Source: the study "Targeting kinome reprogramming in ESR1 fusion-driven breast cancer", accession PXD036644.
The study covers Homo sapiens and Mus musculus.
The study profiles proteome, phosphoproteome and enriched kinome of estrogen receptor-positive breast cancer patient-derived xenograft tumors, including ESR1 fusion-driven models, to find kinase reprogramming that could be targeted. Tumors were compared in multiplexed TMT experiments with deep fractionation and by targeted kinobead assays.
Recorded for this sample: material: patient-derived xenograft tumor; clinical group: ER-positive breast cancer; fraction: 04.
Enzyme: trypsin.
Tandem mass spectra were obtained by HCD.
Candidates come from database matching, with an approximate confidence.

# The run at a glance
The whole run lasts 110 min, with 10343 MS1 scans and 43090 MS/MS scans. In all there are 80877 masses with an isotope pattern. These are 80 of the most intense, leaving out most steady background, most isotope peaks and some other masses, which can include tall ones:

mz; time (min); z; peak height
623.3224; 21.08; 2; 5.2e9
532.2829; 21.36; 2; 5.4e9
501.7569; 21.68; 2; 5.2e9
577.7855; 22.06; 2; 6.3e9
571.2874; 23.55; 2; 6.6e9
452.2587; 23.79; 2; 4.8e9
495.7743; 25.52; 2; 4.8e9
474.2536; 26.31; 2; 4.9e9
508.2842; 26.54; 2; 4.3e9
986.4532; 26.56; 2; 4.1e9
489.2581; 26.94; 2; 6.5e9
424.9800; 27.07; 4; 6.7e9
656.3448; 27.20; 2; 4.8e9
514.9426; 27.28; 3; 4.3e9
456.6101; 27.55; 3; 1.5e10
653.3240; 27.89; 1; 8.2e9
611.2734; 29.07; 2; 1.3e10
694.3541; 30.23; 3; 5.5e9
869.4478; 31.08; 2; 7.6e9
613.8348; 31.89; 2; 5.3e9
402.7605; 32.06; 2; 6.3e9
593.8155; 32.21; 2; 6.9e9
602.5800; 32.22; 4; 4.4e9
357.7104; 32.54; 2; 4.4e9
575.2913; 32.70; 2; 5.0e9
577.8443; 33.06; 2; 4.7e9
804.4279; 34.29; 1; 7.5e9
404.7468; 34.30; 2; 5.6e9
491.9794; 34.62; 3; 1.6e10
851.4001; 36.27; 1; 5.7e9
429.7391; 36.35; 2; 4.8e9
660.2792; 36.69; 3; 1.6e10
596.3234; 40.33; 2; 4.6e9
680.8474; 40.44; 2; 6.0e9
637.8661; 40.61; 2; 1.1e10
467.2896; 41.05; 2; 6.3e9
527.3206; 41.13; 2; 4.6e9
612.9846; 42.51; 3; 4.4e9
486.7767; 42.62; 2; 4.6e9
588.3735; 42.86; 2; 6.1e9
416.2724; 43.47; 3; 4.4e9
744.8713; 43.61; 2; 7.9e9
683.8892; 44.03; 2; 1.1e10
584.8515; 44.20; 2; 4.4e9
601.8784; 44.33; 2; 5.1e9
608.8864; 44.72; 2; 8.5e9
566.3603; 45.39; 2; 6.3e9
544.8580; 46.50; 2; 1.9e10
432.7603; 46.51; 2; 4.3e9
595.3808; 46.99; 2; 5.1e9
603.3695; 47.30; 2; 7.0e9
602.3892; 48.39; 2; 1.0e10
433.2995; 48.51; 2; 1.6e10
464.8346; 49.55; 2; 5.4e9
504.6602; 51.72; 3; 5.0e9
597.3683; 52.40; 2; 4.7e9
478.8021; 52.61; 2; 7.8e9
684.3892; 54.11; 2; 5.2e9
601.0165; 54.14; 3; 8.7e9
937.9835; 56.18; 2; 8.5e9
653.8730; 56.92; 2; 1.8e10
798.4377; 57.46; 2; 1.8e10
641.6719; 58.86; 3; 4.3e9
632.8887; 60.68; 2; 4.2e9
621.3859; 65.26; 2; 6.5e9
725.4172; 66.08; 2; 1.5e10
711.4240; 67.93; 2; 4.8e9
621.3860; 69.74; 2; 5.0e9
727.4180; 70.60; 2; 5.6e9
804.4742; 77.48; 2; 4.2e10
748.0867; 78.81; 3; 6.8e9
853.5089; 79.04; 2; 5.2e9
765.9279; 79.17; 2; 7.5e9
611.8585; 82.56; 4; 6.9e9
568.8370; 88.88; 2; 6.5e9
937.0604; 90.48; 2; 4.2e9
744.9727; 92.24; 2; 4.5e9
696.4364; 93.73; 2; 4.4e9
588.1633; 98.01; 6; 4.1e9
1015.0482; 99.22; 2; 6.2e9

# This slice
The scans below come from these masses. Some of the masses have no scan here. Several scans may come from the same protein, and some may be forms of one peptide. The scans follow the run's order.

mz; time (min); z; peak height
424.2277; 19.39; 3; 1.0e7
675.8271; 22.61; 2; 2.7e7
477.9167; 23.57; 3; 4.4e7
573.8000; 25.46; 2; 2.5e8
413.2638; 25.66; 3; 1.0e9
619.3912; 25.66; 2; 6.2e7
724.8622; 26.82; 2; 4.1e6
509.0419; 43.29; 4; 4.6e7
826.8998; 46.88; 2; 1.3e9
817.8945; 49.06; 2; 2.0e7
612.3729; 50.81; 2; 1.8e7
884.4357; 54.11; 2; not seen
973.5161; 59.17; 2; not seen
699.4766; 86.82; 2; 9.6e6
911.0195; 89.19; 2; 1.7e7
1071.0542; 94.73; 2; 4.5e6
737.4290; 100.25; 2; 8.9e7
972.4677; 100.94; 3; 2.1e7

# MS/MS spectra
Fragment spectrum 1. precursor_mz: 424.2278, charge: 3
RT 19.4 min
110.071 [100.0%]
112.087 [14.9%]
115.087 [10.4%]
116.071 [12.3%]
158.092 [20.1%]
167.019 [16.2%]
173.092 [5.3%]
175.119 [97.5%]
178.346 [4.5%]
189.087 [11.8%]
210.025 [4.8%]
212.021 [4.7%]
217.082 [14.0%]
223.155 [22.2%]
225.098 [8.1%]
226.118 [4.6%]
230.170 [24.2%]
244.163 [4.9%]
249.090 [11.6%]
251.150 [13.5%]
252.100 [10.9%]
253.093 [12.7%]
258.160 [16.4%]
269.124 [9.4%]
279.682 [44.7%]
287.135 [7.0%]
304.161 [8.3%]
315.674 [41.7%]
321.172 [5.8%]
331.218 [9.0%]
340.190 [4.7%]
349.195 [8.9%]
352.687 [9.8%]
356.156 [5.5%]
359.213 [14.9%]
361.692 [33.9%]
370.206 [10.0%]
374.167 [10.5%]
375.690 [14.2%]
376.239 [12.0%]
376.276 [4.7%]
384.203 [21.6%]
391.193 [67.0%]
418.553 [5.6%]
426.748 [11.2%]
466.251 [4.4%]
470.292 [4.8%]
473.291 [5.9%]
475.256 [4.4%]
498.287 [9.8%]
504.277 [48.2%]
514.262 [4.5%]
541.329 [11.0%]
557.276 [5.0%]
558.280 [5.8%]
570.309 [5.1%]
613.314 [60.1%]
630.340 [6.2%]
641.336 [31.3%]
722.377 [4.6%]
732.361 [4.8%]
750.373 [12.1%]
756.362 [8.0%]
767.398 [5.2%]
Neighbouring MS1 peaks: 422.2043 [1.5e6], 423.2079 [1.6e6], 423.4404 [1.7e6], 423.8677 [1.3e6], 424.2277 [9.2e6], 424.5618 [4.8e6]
Annotation: 110.071 -> immonium H | 112.087 -> immonium R-NH3 | 158.092 -> y1-NH3 | 175.119 -> y1 | 189.087 -> SE-CO internal | 217.082 -> SE internal | 223.155 -> HI-CO internal | 225.098 -> DH-CO internal | 230.170 -> tag ion | 251.150 -> HI internal | 253.093 -> DH internal | 258.160 -> b2(2+) | 287.135 -> y2-NH3 | 304.161 -> y2 | 315.674 -> b3(2+) | 321.172 -> y5(2+) | 331.218 -> a1 | 359.213 -> b1 | 374.167 -> y3-NH3 | 375.690 -> b4-NH3(2+) | 384.203 -> b4(2+) | 391.193 -> y3 | 418.553 -> precursor-NH3(3+) | 475.256 -> b6-H2O(2+) | 498.287 -> b2-NH3 | 504.277 -> y4 | 613.314 -> b3-NH3 | 630.340 -> b3 | 641.336 -> y5 | 750.373 -> b4-NH3 | 756.362 -> y6 | 767.398 -> b4
Plausible peptides: {"(tmt)-ERDHISER": 0.99}
Protein: Isoform 2 of Splicing regulatory glutamine/lysine-rich protein 1 (SREK1, Q8WXA9-2, Homo sapiens) (or a close relative)

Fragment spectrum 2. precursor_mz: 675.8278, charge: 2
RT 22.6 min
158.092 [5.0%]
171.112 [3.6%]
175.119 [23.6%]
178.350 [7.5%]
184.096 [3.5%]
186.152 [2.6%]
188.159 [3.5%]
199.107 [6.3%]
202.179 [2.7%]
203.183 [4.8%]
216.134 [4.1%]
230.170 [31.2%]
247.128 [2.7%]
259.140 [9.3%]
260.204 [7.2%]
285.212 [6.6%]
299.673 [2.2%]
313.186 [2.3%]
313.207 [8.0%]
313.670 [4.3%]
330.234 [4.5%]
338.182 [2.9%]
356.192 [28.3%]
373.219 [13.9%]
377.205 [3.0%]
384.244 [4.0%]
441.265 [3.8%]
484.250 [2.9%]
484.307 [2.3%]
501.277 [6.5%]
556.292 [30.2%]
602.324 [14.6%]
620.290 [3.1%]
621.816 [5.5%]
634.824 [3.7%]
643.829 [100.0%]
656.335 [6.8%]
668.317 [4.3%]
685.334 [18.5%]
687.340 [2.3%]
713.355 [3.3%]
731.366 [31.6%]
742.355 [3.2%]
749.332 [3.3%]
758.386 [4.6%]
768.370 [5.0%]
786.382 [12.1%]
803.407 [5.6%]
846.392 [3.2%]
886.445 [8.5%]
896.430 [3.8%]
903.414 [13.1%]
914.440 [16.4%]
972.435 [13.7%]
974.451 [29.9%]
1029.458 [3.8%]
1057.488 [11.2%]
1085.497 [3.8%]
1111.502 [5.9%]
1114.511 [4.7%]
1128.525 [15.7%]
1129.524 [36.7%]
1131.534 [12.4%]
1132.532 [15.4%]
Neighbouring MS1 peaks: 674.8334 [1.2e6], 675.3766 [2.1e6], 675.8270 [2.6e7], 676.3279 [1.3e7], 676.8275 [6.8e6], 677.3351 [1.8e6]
Annotation: 158.092 -> y1-NH3 | 175.119 -> y1 | 230.170 -> tag ion | 259.140 -> y2-NH3 | 356.192 -> y3-NH3 | 373.219 -> y3 | 377.205 -> b1 | 384.244 -> b2-CH4SO | 441.265 -> b3-CH4SO | 484.250 -> y4-NH3 | 501.277 -> y4 | 556.292 -> b4-CH4SO | 602.324 -> y5 | 620.290 -> b4 | 643.829 -> precursor-CH4SO(2+) | 685.334 -> b5-CH4SO | 713.355 -> y6-H2O | 731.366 -> y6 | 749.332 -> b5 | 786.382 -> b6-CH4SO | 846.392 -> y7 | 903.414 -> y8 | 914.440 -> b7-CH4SO | 974.451 -> y9 | 1057.488 -> b8-H2O
Plausible peptides: {"(tmt)-M(ox)AGDETQPTR": 0.99}
Protein: Isoform 2 of Splicing regulatory glutamine/lysine-rich protein 1 (SREK1, Q8WXA9-2, Homo sapiens) (or a close relative)

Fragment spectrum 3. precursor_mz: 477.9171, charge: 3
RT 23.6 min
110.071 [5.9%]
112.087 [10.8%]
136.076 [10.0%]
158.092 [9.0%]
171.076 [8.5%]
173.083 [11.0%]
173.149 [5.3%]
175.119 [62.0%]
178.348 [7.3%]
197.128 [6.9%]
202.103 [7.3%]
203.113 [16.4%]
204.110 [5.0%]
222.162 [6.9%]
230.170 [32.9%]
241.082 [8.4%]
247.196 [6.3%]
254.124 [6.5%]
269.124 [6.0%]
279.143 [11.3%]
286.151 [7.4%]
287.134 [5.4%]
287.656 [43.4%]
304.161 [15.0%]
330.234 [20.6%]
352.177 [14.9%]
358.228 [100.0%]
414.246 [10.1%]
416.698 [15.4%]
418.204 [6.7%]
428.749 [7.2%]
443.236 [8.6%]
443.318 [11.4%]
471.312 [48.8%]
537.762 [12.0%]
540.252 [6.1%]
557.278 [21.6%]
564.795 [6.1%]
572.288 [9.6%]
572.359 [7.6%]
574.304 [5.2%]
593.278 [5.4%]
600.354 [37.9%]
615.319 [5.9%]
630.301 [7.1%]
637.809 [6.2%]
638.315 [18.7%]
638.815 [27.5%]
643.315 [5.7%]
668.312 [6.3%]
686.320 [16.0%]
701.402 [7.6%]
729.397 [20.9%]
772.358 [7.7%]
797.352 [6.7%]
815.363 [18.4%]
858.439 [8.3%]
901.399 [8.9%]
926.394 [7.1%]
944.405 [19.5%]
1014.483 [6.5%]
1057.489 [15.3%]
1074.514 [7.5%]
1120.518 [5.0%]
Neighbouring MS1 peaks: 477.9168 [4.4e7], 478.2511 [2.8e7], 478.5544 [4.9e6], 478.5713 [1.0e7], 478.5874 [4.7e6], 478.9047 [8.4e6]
Annotation: 112.087 -> immonium R-NH3 | 158.092 -> y1-NH3 | 175.119 -> y1 | 230.170 -> tag ion | 279.143 -> y4-NH3(2+) | 286.151 -> y2-H2O | 287.134 -> y2-NH3 | 287.656 -> y4(2+) | 304.161 -> y2 | 330.234 -> a1 | 352.177 -> y5(2+) | 358.228 -> b1 | 416.698 -> y6(2+) | 443.236 -> y3-NH3 | 443.318 -> a2 | 471.312 -> b2 | 537.762 -> y8(2+) | 557.278 -> y4-NH3 | 564.795 -> b7(2+) | 572.359 -> a3 | 574.304 -> y4 | 600.354 -> b3 | 686.320 -> y5-NH3 | 701.402 -> a4 | 729.397 -> b4 | 815.363 -> y6-NH3 | 858.439 -> b5 | 944.405 -> y7-NH3 | 1057.489 -> y8-NH3 | 1074.514 -> y8
Plausible peptides: {"(tmt)-QIEEENRER": 0.99}
Protein: Paired amphipathic helix protein Sin3a (SIN3A, Q96ST3, Homo sapiens)

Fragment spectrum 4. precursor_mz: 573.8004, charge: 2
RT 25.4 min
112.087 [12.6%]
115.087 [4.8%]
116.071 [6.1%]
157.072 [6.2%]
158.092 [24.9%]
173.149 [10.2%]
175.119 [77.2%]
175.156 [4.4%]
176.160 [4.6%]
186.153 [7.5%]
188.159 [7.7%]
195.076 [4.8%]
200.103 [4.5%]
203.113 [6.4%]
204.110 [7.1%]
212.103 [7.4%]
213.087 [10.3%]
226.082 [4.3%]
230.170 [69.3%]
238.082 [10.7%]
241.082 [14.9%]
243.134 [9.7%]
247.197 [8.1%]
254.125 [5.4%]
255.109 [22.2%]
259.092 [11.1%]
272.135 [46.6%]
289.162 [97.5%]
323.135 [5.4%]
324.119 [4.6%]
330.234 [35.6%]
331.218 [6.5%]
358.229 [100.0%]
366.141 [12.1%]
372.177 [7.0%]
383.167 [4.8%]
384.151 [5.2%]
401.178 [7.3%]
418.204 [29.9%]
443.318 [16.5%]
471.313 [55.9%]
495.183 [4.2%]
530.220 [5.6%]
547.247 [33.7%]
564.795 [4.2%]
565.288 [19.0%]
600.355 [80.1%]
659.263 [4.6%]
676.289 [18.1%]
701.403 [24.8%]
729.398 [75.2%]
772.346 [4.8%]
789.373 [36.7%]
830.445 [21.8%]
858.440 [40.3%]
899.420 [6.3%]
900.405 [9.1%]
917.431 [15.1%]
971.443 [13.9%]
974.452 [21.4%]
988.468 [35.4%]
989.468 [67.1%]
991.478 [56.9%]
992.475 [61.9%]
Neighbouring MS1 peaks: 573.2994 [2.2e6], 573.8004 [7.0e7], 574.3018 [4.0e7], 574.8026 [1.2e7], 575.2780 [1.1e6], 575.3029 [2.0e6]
Against scan 3, the neutral mass is about 285.14 Da lighter. Shared peaks include scan 3's b1, b2, b3, b4, b5 and y1. Shifted by that mass: that scan's y4 to 289.162 (y2 here), y8 to 789.373 (y6 here).
Annotation: 112.087 -> immonium R-NH3 | 158.092 -> y1-NH3 | 175.119 -> y1 | 230.170 -> tag ion | 241.082 -> EE-H2O internal | 243.134 -> IE internal | 259.092 -> EE internal | 272.135 -> y2-NH3 | 289.162 -> y2 | 330.234 -> a1 | 358.229 -> b1 | 372.177 -> IEE internal | 401.178 -> y3-NH3 | 418.204 -> y3 | 443.318 -> a2 | 471.313 -> b2 | 530.220 -> y4-NH3 | 547.247 -> y4 | 564.795 -> precursor-H2O(2+) | 565.288 -> precursor-NH3(2+) | 600.355 -> b3 | 659.263 -> y5-NH3 | 676.289 -> y5 | 701.403 -> a4 | 729.398 -> b4 | 772.346 -> y6-NH3 | 789.373 -> y6 | 830.445 -> a5 | 858.440 -> b5
Plausible peptides: {"(tmt)-QIEEENR": 0.90, "(tmt)-QLEEENR": 0.10}
Protein: Paired amphipathic helix protein Sin3a (SIN3A, Q96ST3, Homo sapiens) (or a close relative)

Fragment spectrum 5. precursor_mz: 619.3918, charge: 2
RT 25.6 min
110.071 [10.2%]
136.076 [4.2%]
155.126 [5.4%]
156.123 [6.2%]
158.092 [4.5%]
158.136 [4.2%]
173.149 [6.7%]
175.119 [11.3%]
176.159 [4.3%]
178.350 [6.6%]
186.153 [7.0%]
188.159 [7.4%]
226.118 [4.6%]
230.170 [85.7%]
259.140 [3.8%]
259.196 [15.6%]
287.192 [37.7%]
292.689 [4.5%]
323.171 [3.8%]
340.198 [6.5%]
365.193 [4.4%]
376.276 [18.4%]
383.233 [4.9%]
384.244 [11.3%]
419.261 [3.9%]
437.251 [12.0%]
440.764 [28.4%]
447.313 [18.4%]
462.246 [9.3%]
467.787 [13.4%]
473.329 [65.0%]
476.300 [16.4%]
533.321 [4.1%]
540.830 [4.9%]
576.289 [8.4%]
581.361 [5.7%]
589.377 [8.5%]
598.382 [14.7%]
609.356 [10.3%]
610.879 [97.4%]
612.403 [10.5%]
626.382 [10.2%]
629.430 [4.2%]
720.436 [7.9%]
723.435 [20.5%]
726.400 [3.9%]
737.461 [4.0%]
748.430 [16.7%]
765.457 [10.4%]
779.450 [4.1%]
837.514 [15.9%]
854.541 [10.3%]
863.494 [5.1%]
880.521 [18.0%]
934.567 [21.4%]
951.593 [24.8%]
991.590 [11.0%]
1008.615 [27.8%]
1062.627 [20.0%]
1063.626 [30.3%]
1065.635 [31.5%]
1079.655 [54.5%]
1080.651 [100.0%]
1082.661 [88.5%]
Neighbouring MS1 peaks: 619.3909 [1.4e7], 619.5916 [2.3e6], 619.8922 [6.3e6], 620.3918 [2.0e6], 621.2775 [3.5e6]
Annotation: 230.170 -> tag ion | 259.196 -> a1 | 287.192 -> b1 | 323.171 -> PPQ internal | 376.276 -> y1 | 383.233 -> b5(2+) | 384.244 -> b2 | 419.261 -> y5-NH3(2+) | 467.787 -> y6-NH3(2+) | 473.329 -> y2 | 476.300 -> y6(2+) | 581.361 -> a4 | 609.356 -> b4 | 610.879 -> precursor-NH3(2+) | 612.403 -> y3-NH3 | 629.430 -> y3 | 737.461 -> a5 | 748.430 -> b5-NH3 | 765.457 -> b5 | 837.514 -> y5-NH3 | 854.541 -> y5 | 934.567 -> y6-NH3 | 951.593 -> y6
Plausible peptides: {"(tmt)-GPPQRPK(tmt)": 0.98}
Protein: Eukaryotic translation initiation factor 4B (EIF4B, P23588, Homo sapiens)

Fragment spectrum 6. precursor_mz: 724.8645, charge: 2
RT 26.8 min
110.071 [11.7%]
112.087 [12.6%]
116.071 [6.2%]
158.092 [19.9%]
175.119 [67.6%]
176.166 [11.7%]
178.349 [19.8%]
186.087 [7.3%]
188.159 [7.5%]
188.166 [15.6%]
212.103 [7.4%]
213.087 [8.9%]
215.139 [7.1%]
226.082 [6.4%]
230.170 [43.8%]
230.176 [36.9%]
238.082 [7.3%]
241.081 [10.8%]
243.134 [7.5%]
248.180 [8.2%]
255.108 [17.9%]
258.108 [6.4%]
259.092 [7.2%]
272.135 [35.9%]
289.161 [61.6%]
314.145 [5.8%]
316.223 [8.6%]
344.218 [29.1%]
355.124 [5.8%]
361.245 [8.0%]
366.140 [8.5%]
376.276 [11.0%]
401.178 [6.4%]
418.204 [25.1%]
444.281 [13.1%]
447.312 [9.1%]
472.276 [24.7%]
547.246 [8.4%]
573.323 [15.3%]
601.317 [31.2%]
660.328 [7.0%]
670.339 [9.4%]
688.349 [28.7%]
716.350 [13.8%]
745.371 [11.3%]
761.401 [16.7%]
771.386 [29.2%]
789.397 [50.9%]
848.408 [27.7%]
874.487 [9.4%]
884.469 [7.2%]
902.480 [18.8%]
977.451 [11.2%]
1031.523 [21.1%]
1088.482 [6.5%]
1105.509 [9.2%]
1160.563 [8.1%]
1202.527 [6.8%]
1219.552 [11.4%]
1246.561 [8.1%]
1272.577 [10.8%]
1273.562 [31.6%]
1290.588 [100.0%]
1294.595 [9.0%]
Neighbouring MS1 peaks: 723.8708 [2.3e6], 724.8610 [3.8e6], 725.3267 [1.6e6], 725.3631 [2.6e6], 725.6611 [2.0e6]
Annotation: 112.087 -> immonium R-NH3 | 158.092 -> y1-NH3 | 175.119 -> y1 | 215.139 -> TL internal | 230.170 -> tag ion | 241.081 -> EE-H2O internal | 243.134 -> LE internal | 258.108 -> QE internal | 259.092 -> EE internal | 272.135 -> y2-NH3 | 289.161 -> y2 | 316.223 -> a1 | 344.218 -> b1 | 401.178 -> y3-NH3 | 418.204 -> y3 | 444.281 -> a2 | 472.276 -> b2 | 547.246 -> y4 | 573.323 -> a3 | 601.317 -> b3 | 660.328 -> y5 | 670.339 -> b4-H2O | 688.349 -> b4 | 716.350 -> precursor-NH3(2+) | 761.401 -> a5 | 771.386 -> b5-H2O | 789.397 -> b5 | 848.408 -> y7 | 874.487 -> a6 | 884.469 -> b6-H2O | 902.480 -> b6 | 977.451 -> y8 | 1031.523 -> b7 | 1088.482 -> y9-NH3 | 1105.509 -> y9 | 1160.563 -> b8
Plausible peptides: {"(tmt)-NQESTLEENR": 0.99}
Protein: G protein-regulated inducer of neurite outgrowth 3 (GPRIN3, Q6ZVF9, Homo sapiens)

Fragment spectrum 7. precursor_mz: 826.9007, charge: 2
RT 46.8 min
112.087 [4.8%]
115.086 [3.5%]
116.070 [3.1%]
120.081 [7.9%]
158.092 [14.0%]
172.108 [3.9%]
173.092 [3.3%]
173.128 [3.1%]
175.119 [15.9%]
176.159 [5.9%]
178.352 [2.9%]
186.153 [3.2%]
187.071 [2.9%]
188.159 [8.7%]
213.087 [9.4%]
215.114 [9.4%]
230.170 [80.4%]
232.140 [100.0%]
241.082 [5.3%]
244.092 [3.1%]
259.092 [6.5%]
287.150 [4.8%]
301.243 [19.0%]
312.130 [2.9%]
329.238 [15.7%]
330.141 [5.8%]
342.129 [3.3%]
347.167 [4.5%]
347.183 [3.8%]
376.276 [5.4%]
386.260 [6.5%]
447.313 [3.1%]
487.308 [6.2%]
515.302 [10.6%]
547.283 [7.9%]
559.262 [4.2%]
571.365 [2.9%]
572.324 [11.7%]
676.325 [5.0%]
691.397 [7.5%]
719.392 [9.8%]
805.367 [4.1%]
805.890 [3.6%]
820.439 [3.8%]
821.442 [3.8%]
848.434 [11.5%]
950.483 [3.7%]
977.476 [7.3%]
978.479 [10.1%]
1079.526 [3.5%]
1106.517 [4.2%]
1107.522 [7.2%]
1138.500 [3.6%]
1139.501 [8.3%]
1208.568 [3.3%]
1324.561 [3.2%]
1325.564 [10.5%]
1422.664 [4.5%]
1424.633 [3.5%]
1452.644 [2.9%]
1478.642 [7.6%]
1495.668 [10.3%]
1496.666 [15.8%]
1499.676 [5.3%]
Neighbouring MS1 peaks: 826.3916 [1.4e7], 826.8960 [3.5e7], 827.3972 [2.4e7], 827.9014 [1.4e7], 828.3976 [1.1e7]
Annotation: 112.087 -> immonium R-NH3 | 120.081 -> immonium F | 158.092 -> y1-NH3 | 175.119 -> y1 | 187.071 -> GE internal | 215.114 -> y2-NH3 | 230.170 -> tag ion | 232.140 -> y2 | 241.082 -> EE-H2O internal | 244.092 -> GEG internal | 259.092 -> EE internal | 301.243 -> a1 | 329.238 -> b1 | 330.141 -> y3-NH3 | 347.167 -> y3 | 386.260 -> b2 | 487.308 -> a3 | 515.302 -> b3 | 547.283 -> y5 | 572.324 -> b4 | 676.325 -> y6 | 691.397 -> a5 | 719.392 -> b5 | 805.367 -> y7 | 820.439 -> a6 | 821.442 -> a6+i | 848.434 -> b6 | 977.476 -> b7 | 1106.517 -> b8 | 1138.500 -> y10 | 1324.561 -> y12
Plausible peptides: {"(tmt)-VGEGFEEETVDGR": 0.99}
Protein: Cellular retinoic acid-binding protein 1 (CRABP1, P29762, Homo sapiens)

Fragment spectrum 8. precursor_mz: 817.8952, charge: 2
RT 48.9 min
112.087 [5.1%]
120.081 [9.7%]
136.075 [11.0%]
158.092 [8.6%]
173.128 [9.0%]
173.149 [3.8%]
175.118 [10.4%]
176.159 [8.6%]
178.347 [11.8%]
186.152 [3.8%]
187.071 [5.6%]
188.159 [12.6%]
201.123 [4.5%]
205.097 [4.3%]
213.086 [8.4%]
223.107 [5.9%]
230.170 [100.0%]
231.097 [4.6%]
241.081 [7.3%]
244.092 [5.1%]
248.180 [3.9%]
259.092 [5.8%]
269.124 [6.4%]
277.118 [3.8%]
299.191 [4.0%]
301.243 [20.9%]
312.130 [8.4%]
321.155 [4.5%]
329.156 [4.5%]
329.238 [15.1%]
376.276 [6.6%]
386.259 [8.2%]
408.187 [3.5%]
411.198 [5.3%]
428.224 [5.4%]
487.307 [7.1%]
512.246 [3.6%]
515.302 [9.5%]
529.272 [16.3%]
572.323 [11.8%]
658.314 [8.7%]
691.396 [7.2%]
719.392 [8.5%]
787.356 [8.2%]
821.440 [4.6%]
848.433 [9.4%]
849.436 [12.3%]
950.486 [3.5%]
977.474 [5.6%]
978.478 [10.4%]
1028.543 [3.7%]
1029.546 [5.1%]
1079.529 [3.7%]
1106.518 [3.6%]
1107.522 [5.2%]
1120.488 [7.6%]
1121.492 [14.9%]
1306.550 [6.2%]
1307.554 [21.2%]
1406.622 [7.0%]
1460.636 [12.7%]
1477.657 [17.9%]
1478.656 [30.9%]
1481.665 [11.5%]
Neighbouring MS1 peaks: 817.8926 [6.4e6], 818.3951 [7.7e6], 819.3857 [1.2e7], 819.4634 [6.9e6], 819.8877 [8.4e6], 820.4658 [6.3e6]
Against scan 7, the neutral mass is about 18.01 Da lighter. The peaks in common include that scan's b2, b3, b4, b5, b6, b7, b8 and y1. Shifted by that mass: that scan's y3 to 329.156, y5 to 529.272, y6 to 658.314, y7 to 787.356, y10 to 1120.488.
Annotation: 112.087 -> immonium R-NH3 | 120.081 -> immonium F | 158.092 -> y1-NH3 | 175.118 -> y1 | 230.170 -> tag ion | 244.092 -> GEG internal | 301.243 -> a1 | 312.130 -> y3-NH3 | 329.156 -> y3 | 329.238 -> b1 | 386.259 -> b2 | 411.198 -> y4-NH3 | 428.224 -> y4 | 487.307 -> a3 | 512.246 -> y5-NH3 | 515.302 -> b3 | 529.272 -> y5 | 572.323 -> b4 | 658.314 -> y6 | 691.396 -> a5 | 719.392 -> b5 | 787.356 -> y7 | 848.433 -> b6 | 977.474 -> b7 | 1106.518 -> b8 | 1120.488 -> y10 | 1306.550 -> y12
Plausible peptides: {"(tmt)-VGEGFEEETVD(-h2o)GR": 0.90}
Protein: Cellular retinoic acid-binding protein 1 (CRABP1, P29762, Homo sapiens)

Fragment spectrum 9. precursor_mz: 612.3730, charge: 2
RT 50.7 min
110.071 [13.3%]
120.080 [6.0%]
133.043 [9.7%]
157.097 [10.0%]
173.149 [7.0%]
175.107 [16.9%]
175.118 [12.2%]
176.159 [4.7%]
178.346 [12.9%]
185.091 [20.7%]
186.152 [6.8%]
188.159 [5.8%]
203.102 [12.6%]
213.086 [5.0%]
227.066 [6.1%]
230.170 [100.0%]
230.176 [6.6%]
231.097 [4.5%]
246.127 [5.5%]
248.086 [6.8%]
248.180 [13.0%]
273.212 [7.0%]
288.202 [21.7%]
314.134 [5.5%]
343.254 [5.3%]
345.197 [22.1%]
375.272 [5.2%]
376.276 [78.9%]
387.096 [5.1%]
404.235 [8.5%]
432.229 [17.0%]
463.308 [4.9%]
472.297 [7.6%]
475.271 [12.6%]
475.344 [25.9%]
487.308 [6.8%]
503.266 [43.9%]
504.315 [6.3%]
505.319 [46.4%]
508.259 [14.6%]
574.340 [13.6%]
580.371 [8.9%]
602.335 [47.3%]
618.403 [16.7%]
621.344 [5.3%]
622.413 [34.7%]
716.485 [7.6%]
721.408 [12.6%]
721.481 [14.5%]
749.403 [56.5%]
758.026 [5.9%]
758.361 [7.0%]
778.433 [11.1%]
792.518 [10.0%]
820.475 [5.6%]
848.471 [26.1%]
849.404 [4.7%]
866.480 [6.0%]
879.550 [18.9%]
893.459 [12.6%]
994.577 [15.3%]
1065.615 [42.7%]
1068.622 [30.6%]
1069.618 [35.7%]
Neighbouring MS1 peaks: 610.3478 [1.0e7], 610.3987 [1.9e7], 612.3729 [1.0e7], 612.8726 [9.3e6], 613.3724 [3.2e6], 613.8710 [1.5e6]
Annotation: 120.080 -> immonium F | 230.170 -> tag ion | 345.197 -> b1 | 376.276 -> y1 | 404.235 -> a2 | 432.229 -> b2 | 475.271 -> a3 | 475.344 -> y2 | 503.266 -> b3 | 574.340 -> a4 | 602.335 -> b4 | 622.413 -> y3 | 721.408 -> a5 | 721.481 -> y4 | 749.403 -> b5 | 792.518 -> y5 | 820.475 -> a6 | 848.471 -> b6 | 879.550 -> y6
Plausible peptides: {"(tmt)-DSAVFVK(tmt)": 0.99}
Protein: Lipoprotein lipase (Lpl, P11152, Mus musculus)

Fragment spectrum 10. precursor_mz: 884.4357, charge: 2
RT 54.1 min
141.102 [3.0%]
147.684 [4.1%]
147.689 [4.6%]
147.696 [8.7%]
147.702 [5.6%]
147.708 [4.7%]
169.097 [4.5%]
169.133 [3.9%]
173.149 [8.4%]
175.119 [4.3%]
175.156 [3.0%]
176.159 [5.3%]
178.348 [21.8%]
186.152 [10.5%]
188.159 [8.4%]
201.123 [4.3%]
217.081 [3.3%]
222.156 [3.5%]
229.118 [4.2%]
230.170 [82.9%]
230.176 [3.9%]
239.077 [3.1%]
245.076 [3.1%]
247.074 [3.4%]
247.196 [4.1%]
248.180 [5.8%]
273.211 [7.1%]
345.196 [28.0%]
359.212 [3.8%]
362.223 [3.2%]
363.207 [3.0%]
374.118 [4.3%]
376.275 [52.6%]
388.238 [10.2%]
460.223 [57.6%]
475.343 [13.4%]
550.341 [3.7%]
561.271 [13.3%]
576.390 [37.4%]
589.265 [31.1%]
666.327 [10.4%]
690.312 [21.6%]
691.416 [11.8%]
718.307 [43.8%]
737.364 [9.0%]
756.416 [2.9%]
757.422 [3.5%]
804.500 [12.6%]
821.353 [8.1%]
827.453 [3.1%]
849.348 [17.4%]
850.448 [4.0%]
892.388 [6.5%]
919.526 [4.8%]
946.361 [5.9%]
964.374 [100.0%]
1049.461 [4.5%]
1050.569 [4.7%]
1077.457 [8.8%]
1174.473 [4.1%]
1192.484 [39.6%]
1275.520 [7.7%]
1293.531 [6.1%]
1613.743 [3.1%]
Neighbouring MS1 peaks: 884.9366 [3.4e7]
Annotation: 201.123 -> TV internal | 217.081 -> DT internal | 229.118 -> DI internal | 230.170 -> tag ion | 245.076 -> DE internal | 247.074 -> MD internal | 345.196 -> b1 | 374.118 -> DEE internal | 376.275 -> y1 | 460.223 -> b2 | 475.343 -> y2 | 561.271 -> a3 | 576.390 -> y3 | 589.265 -> b3 | 690.312 -> a4 | 691.416 -> y4 | 718.307 -> b4 | 804.500 -> y5 | 821.353 -> a5 | 849.348 -> b5 | 919.526 -> y6 | 946.361 -> b6-H2O | 964.374 -> b6 | 1049.461 -> a7 | 1050.569 -> y7 | 1077.457 -> b7 | 1174.473 -> b8-H2O | 1192.484 -> b8 | 1275.520 -> b9-H2O | 1293.531 -> b9
Plausible peptides: {"(tmt)-DDEEMDIDTVK(tmt)": 0.99}
Protein: Snurportin-1 (SNUPN, O95149, Homo sapiens)

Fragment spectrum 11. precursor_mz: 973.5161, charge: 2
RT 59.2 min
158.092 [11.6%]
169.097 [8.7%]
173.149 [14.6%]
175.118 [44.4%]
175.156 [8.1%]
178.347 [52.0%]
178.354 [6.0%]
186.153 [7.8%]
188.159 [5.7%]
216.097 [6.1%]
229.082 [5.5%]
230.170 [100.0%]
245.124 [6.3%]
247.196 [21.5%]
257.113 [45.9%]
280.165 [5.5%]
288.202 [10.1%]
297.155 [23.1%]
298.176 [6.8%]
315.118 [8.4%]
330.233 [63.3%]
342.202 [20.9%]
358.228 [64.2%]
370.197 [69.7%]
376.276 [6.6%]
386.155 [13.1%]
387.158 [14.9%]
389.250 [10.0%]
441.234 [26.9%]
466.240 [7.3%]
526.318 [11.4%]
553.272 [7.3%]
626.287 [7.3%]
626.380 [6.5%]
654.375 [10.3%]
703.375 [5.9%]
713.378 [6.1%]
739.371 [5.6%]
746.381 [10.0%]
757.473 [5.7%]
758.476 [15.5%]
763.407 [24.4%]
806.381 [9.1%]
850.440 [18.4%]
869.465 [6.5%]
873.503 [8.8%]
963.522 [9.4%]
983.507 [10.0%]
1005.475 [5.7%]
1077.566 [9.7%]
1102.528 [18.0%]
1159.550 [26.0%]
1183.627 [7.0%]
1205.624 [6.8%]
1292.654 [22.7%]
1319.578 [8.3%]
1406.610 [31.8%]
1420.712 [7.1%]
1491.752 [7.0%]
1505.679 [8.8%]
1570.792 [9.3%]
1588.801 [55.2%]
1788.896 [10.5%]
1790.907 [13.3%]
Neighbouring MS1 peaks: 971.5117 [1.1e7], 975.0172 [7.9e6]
Annotation: 158.092 -> y1-NH3 | 175.118 -> y1 | 230.170 -> tag ion | 245.124 -> y2-NH3 | 280.165 -> LSP-H2O internal | 297.155 -> PAQ internal | 298.176 -> LSP internal | 330.233 -> a1 | 358.228 -> b1 | 466.240 -> y4 | 526.318 -> b3 | 553.272 -> y5 | 626.287 -> PAQSQN internal | 626.380 -> a4 | 654.375 -> b4 | 746.381 -> y14(2+) | 763.407 -> y7 | 850.440 -> y8 | 869.465 -> b6 | 963.522 -> y9 | 983.507 -> b7 | 1077.566 -> y10 | 1183.627 -> b9 | 1205.624 -> y11 | 1292.654 -> y12 | 1420.712 -> y13 | 1491.752 -> y14 | 1570.792 -> y15-H2O | 1588.801 -> y15
Plausible peptides: {"(tmt)-QPAQSQNLSPLSGFSR": 0.99}
Protein: Cingulin (CGN, Q9P2M7, Homo sapiens)

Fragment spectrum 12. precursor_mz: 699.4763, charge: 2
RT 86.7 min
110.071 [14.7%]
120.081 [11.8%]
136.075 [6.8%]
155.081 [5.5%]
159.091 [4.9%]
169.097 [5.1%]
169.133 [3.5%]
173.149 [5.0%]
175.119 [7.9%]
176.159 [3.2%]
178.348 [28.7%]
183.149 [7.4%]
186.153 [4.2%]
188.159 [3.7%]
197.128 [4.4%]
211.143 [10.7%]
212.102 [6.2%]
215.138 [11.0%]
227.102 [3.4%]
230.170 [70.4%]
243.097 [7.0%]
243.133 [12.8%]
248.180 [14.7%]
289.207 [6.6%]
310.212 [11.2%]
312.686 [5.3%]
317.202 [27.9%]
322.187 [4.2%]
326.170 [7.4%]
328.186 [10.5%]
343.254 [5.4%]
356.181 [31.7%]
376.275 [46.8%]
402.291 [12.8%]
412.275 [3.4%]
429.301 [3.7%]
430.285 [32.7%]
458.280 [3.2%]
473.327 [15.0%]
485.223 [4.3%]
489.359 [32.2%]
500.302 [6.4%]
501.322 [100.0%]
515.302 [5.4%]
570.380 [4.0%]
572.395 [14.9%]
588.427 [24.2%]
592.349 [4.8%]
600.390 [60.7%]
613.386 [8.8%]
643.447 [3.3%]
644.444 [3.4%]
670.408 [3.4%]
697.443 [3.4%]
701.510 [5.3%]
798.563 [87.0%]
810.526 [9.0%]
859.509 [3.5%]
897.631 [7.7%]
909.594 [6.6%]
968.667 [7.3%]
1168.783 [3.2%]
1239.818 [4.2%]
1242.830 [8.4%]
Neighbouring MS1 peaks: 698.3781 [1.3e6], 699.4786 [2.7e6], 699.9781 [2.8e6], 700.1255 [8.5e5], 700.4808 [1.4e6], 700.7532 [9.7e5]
Annotation: 169.133 -> VP-CO internal | 183.149 -> PI-CO internal | 197.128 -> VP internal | 211.143 -> PI internal | 230.170 -> tag ion | 289.207 -> a1 | 310.212 -> VPI internal | 317.202 -> b1 | 376.275 -> y1 | 402.291 -> a2 | 412.275 -> b2-H2O | 430.285 -> b2 | 473.327 -> a3 | 489.359 -> y2 | 501.322 -> b3 | 572.395 -> a4 | 588.427 -> y3 | 600.390 -> b4 | 697.443 -> b5 | 701.510 -> y4 | 798.563 -> y5 | 810.526 -> b6 | 897.631 -> y6 | 909.594 -> b7 | 968.667 -> y7
Plausible peptides: {"(tmt)-SIAVPIVLK(tmt)": 0.99}
Protein: Paired amphipathic helix protein Sin3a (SIN3A, Q96ST3, Homo sapiens)

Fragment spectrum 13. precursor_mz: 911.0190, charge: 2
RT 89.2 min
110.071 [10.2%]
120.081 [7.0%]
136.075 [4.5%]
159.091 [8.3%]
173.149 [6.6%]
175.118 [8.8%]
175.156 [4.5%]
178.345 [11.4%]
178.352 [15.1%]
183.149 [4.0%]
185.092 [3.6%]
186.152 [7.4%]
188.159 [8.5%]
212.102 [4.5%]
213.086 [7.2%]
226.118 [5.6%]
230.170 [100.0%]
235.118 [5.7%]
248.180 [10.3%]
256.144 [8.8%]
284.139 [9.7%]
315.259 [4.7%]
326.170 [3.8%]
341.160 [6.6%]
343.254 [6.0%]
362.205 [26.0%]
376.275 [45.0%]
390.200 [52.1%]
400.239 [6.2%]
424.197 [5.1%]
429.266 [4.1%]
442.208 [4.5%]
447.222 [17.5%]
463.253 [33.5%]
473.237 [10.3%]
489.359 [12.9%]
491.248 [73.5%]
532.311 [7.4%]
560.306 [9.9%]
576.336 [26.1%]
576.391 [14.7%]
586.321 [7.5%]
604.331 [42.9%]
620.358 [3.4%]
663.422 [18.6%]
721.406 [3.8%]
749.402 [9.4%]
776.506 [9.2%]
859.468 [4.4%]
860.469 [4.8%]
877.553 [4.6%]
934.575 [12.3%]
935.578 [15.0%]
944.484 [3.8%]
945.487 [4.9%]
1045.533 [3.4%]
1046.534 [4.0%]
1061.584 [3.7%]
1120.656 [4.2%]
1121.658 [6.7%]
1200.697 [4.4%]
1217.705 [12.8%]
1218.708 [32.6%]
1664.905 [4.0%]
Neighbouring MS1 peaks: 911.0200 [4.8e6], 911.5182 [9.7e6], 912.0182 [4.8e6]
Annotation: 159.091 -> immonium W | 230.170 -> tag ion | 256.144 -> PW-CO internal | 284.139 -> PW internal | 341.160 -> PWG internal | 362.205 -> a1 | 376.275 -> y1 | 390.200 -> b1 | 442.208 -> PWGT internal | 463.253 -> a2 | 473.237 -> b2-H2O | 489.359 -> y2 | 491.248 -> b2 | 576.336 -> a3 | 576.391 -> y3 | 586.321 -> b3-H2O | 604.331 -> b3 | 663.422 -> y4 | 776.506 -> y5 | 877.553 -> y6 | 934.575 -> y7 | 944.484 -> b6 | 1045.533 -> b7 | 1046.534 -> b7+i | 1120.656 -> y8 | 1217.705 -> y9
Plausible peptides: {"(tmt)-C(cam)TLPWGTLSSLK(tmt)": 0.99}
Protein: Lysine-specific demethylase RSBN1L (RSBN1L, Q6PCB5, Homo sapiens)

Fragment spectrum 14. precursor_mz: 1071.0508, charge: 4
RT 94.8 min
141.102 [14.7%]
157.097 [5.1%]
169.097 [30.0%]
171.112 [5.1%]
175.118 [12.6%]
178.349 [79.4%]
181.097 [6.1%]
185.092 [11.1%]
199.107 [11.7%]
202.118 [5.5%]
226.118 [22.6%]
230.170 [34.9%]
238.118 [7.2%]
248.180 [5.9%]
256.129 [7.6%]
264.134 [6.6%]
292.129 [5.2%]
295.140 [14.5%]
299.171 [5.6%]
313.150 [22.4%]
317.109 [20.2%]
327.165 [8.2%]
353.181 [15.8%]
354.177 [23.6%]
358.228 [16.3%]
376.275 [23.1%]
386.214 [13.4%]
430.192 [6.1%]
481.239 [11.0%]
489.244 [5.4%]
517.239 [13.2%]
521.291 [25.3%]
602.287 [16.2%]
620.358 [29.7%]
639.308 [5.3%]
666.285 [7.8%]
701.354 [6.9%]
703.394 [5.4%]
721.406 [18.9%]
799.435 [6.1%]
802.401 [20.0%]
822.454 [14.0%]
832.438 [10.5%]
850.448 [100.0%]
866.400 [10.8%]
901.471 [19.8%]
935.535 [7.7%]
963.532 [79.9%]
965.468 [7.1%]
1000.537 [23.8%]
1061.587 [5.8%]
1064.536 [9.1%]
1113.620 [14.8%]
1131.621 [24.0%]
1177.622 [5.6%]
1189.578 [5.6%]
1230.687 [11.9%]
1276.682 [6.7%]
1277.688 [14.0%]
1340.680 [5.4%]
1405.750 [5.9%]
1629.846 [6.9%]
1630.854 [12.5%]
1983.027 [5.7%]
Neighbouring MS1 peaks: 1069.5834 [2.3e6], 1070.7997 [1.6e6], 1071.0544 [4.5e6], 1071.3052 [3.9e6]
Annotation: 175.118 -> y1 | 226.118 -> GAP internal | 230.170 -> tag ion | 238.118 -> APS-H2O internal | 256.129 -> APS internal | 327.165 -> PTGA internal | 353.181 -> PAPS internal | 354.177 -> PQQ internal | 358.228 -> b1 | 386.214 -> y4-CH4SO | 517.239 -> PQQY internal | 521.291 -> b2 | 602.287 -> y6-CH4SO | 620.358 -> b3 | 666.285 -> y6 | 701.354 -> y7-CH4SO | 703.394 -> b4-H2O | 721.406 -> b4 | 802.401 -> y8-CH4SO | 822.454 -> a5 | 832.438 -> b5-H2O | 850.448 -> b5 | 866.400 -> y8 | 901.471 -> y9-CH4SO | 935.535 -> a6 | 963.532 -> b6 | 965.468 -> y9 | 1000.537 -> y10-CH4SO | 1064.536 -> y10 | 1113.620 -> b8-H2O | 1131.621 -> b8 | 1177.622 -> y11 | 1230.687 -> b9 | 1276.682 -> y12-CH4SO | 1340.680 -> y12 | 1629.846 -> y15-CH4SO | 1630.854 -> y15-CH4SO+i
Plausible peptides: {"(tmt)-QYVTELPAVPAPSQ(deam)PTGAPTPSPAPQQYIVVTVSEGAM(ox)R": 0.25, "(tmt)-QYVTELPAVPAPSQPTGAPTPSPAPQQ(deam)YIVVTVSEGAM(ox)R": 0.20, "(tmt)-QYVTELPAVPAPSQPTGAPTPSPAPQ(deam)QYIVVTVSEGAM(ox)R": 0.20, "(tmt)-QYVTELPAVPAPSQPTGAPTPSPAPQQYIVVTVSEGAM(ox)R with an M+1 precursor": 0.20}
Protein: MHC class II regulatory factor RFX1 (RFX1, P22670, Homo sapiens)

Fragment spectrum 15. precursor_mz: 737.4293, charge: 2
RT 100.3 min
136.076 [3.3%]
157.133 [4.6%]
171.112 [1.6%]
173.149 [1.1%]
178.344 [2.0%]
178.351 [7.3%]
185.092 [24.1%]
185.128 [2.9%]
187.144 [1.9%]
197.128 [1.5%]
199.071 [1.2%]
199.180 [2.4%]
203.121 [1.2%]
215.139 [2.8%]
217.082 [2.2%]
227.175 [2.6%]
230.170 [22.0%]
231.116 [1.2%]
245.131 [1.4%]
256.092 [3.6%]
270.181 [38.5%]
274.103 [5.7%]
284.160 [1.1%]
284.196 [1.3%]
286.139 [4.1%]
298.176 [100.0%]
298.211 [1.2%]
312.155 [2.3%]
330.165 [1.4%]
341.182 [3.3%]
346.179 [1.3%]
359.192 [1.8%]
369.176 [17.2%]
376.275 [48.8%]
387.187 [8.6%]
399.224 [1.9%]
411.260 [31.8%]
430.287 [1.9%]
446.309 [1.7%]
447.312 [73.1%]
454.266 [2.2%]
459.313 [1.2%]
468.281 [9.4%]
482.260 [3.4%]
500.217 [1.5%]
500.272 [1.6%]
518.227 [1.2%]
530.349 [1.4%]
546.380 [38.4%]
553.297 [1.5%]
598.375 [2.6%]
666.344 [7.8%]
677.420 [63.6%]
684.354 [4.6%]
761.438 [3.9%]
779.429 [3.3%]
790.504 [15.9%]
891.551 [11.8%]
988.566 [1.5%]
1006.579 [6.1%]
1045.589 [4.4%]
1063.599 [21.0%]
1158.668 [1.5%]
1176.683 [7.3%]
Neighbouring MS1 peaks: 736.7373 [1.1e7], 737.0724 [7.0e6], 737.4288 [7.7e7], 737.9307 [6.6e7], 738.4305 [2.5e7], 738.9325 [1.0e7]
Annotation: 157.133 -> AI-CO internal | 171.112 -> LG internal | 185.092 -> b2 | 185.128 -> AI internal | 187.144 -> TI-CO internal | 197.128 -> TI-H2O internal | 199.071 -> DT-H2O internal | 199.180 -> IL-CO internal | 203.121 -> MV-CO internal | 215.139 -> TI internal | 217.082 -> DT internal | 227.175 -> IL internal | 230.170 -> tag ion | 231.116 -> MV internal | 245.131 -> IM internal | 256.092 -> GDT-H2O internal | 270.181 -> a3 | 274.103 -> GDT internal | 284.196 -> ILG internal | 286.139 -> LGD internal | 298.176 -> b3 | 298.211 -> AIL internal | 312.155 -> DTI-H2O internal | 330.165 -> DTI internal | 346.179 -> TIM internal | 376.275 -> y1 | 387.187 -> LGDT internal | 399.224 -> ILGD internal | 411.260 -> b4 | 430.287 -> y2-NH3 | 447.312 -> y2 | 468.281 -> b5 | 546.380 -> y3 | 666.344 -> b7-H2O | 677.420 -> y4 | 684.354 -> b7 | 779.429 -> b8-H2O | 790.504 -> y5 | 891.551 -> y6 | 988.566 -> y7-H2O | 1006.579 -> y7 | 1045.589 -> y8-H2O | 1063.599 -> y8 | 1158.668 -> y9-H2O | 1176.683 -> y9
Plausible peptides: {"(ac)-AAILGDTIMVAK(tmt)": 0.99}
Protein: Atypical kinase COQ8A, mitochondrial (COQ8A, Q8NI60, Homo sapiens)

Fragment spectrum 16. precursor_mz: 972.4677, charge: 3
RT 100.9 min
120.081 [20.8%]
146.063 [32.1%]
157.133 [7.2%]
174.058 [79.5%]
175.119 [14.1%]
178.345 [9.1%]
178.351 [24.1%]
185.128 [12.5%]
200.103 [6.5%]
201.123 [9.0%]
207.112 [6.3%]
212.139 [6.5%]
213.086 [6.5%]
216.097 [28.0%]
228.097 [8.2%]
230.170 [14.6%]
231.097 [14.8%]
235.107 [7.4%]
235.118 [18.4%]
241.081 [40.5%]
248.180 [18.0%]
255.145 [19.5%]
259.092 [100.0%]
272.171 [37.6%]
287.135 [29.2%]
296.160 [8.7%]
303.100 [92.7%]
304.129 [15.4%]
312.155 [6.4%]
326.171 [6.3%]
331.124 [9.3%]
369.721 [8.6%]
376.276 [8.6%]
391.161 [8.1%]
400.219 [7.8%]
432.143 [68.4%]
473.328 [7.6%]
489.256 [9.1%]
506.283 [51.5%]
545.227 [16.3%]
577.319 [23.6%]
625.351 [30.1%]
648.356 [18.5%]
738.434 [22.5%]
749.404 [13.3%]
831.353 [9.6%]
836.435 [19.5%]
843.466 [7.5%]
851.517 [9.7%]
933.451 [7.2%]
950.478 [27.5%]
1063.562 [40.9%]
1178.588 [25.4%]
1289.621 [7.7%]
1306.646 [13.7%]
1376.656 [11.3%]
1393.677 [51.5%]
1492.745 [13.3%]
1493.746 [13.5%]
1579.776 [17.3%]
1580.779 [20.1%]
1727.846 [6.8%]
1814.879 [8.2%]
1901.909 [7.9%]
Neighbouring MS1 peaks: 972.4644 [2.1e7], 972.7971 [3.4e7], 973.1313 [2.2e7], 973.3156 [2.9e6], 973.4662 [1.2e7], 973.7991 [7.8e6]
Annotation: 120.081 -> immonium F | 146.063 -> a1 | 157.133 -> AL-CO internal | 174.058 -> b1 | 175.119 -> y1 | 185.128 -> AL internal | 200.103 -> QA internal | 201.123 -> LS internal | 207.112 -> SF-CO internal | 216.097 -> SQ internal | 231.097 -> EE-CO internal | 235.107 -> SF internal | 235.118 -> PH internal | 241.081 -> EE-H2O internal | 255.145 -> y2-NH3 | 259.092 -> EE internal | 272.171 -> y2 | 287.135 -> SQA internal | 303.100 -> b2 | 331.124 -> SQD internal | 400.219 -> LSQA internal | 432.143 -> b3 | 489.256 -> y4-NH3 | 506.283 -> y4 | 545.227 -> b4 | 577.319 -> y5 | 648.356 -> y6 | 749.404 -> y7 | 831.353 -> b7 | 836.435 -> y8 | 933.451 -> y9-NH3 | 950.478 -> y9 | 1063.562 -> y10 | 1178.588 -> y11 | 1289.621 -> y12-NH3 | 1306.646 -> y12 | 1376.656 -> y13-NH3 | 1393.677 -> y13 | 1492.745 -> y14 | 1493.746 -> y14+i | 1579.776 -> y15 | 1580.779 -> y15+i
Plausible peptides: {"(ac)-MEELSQALASSFSVSQDLNSTAAPHPR": 0.99}
Protein: Snurportin-1 (SNUPN, O95149, Homo sapiens)

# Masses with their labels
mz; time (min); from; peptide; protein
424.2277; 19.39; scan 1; (tmt)-ERDHISER; SREK1 (or a close relative)
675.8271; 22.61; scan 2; (tmt)-M(ox)AGDETQPTR; SREK1 (or a close relative)
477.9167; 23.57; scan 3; (tmt)-QIEEENRER; SIN3A
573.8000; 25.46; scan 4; (tmt)-QIEEENR; SIN3A (or a close relative)
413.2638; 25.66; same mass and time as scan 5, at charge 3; (tmt)-GPPQRPK(tmt); EIF4B
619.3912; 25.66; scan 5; (tmt)-GPPQRPK(tmt); EIF4B
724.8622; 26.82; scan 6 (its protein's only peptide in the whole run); (tmt)-NQESTLEENR; GPRIN3 (rests on one peptide)
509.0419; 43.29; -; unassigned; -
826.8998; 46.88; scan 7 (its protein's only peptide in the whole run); (tmt)-VGEGFEEETVDGR; CRABP1 (rests on one peptide)
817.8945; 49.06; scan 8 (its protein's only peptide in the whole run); (tmt)-VGEGFEEETVD(-h2o)GR; CRABP1 (rests on one peptide)
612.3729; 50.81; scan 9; (tmt)-DSAVFVK(tmt); Lpl
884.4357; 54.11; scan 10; (tmt)-DDEEMDIDTVK(tmt); SNUPN
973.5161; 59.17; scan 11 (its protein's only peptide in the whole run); (tmt)-QPAQSQNLSPLSGFSR; CGN (rests on one peptide)
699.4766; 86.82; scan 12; (tmt)-SIAVPIVLK(tmt); SIN3A
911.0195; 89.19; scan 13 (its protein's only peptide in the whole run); (tmt)-C(cam)TLPWGTLSSLK(tmt); RSBN1L (rests on one peptide)
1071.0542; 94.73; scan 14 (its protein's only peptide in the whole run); (tmt)-QYVTELPAVPAPSQ(deam)PTGAPTPSPAPQQYIVVTVSEGAM(ox)R (uncertain); RFX1 (rests on one peptide)
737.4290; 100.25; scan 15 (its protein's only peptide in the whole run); (ac)-AAILGDTIMVAK(tmt); COQ8A (rests on one peptide)
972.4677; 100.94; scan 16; (ac)-MEELSQALASSFSVSQDLNSTAAPHPR; SNUPN

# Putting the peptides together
- Scans 1 and 2: 2 peptides of Isoform 2 of Splicing regulatory glutamine/lysine-rich protein 1 (SREK1, Q8WXA9-2, Homo sapiens). These scans cover residues 214-223 and 538-545 of its 624 residues. Each could also come from a close relative.
- Scans 3, 4 and 12: 3 peptides of Paired amphipathic helix protein Sin3a (SIN3A, Q96ST3, Homo sapiens). These scans cover residues 689-697 and 916-924 of its 1273 residues. 1 of the peptides could also come from a close relative.
- Scans 10 and 16: 2 peptides of Snurportin-1 (SNUPN, O95149, Homo sapiens). These scans cover residues 1-27 and 82-92 of its 360 residues.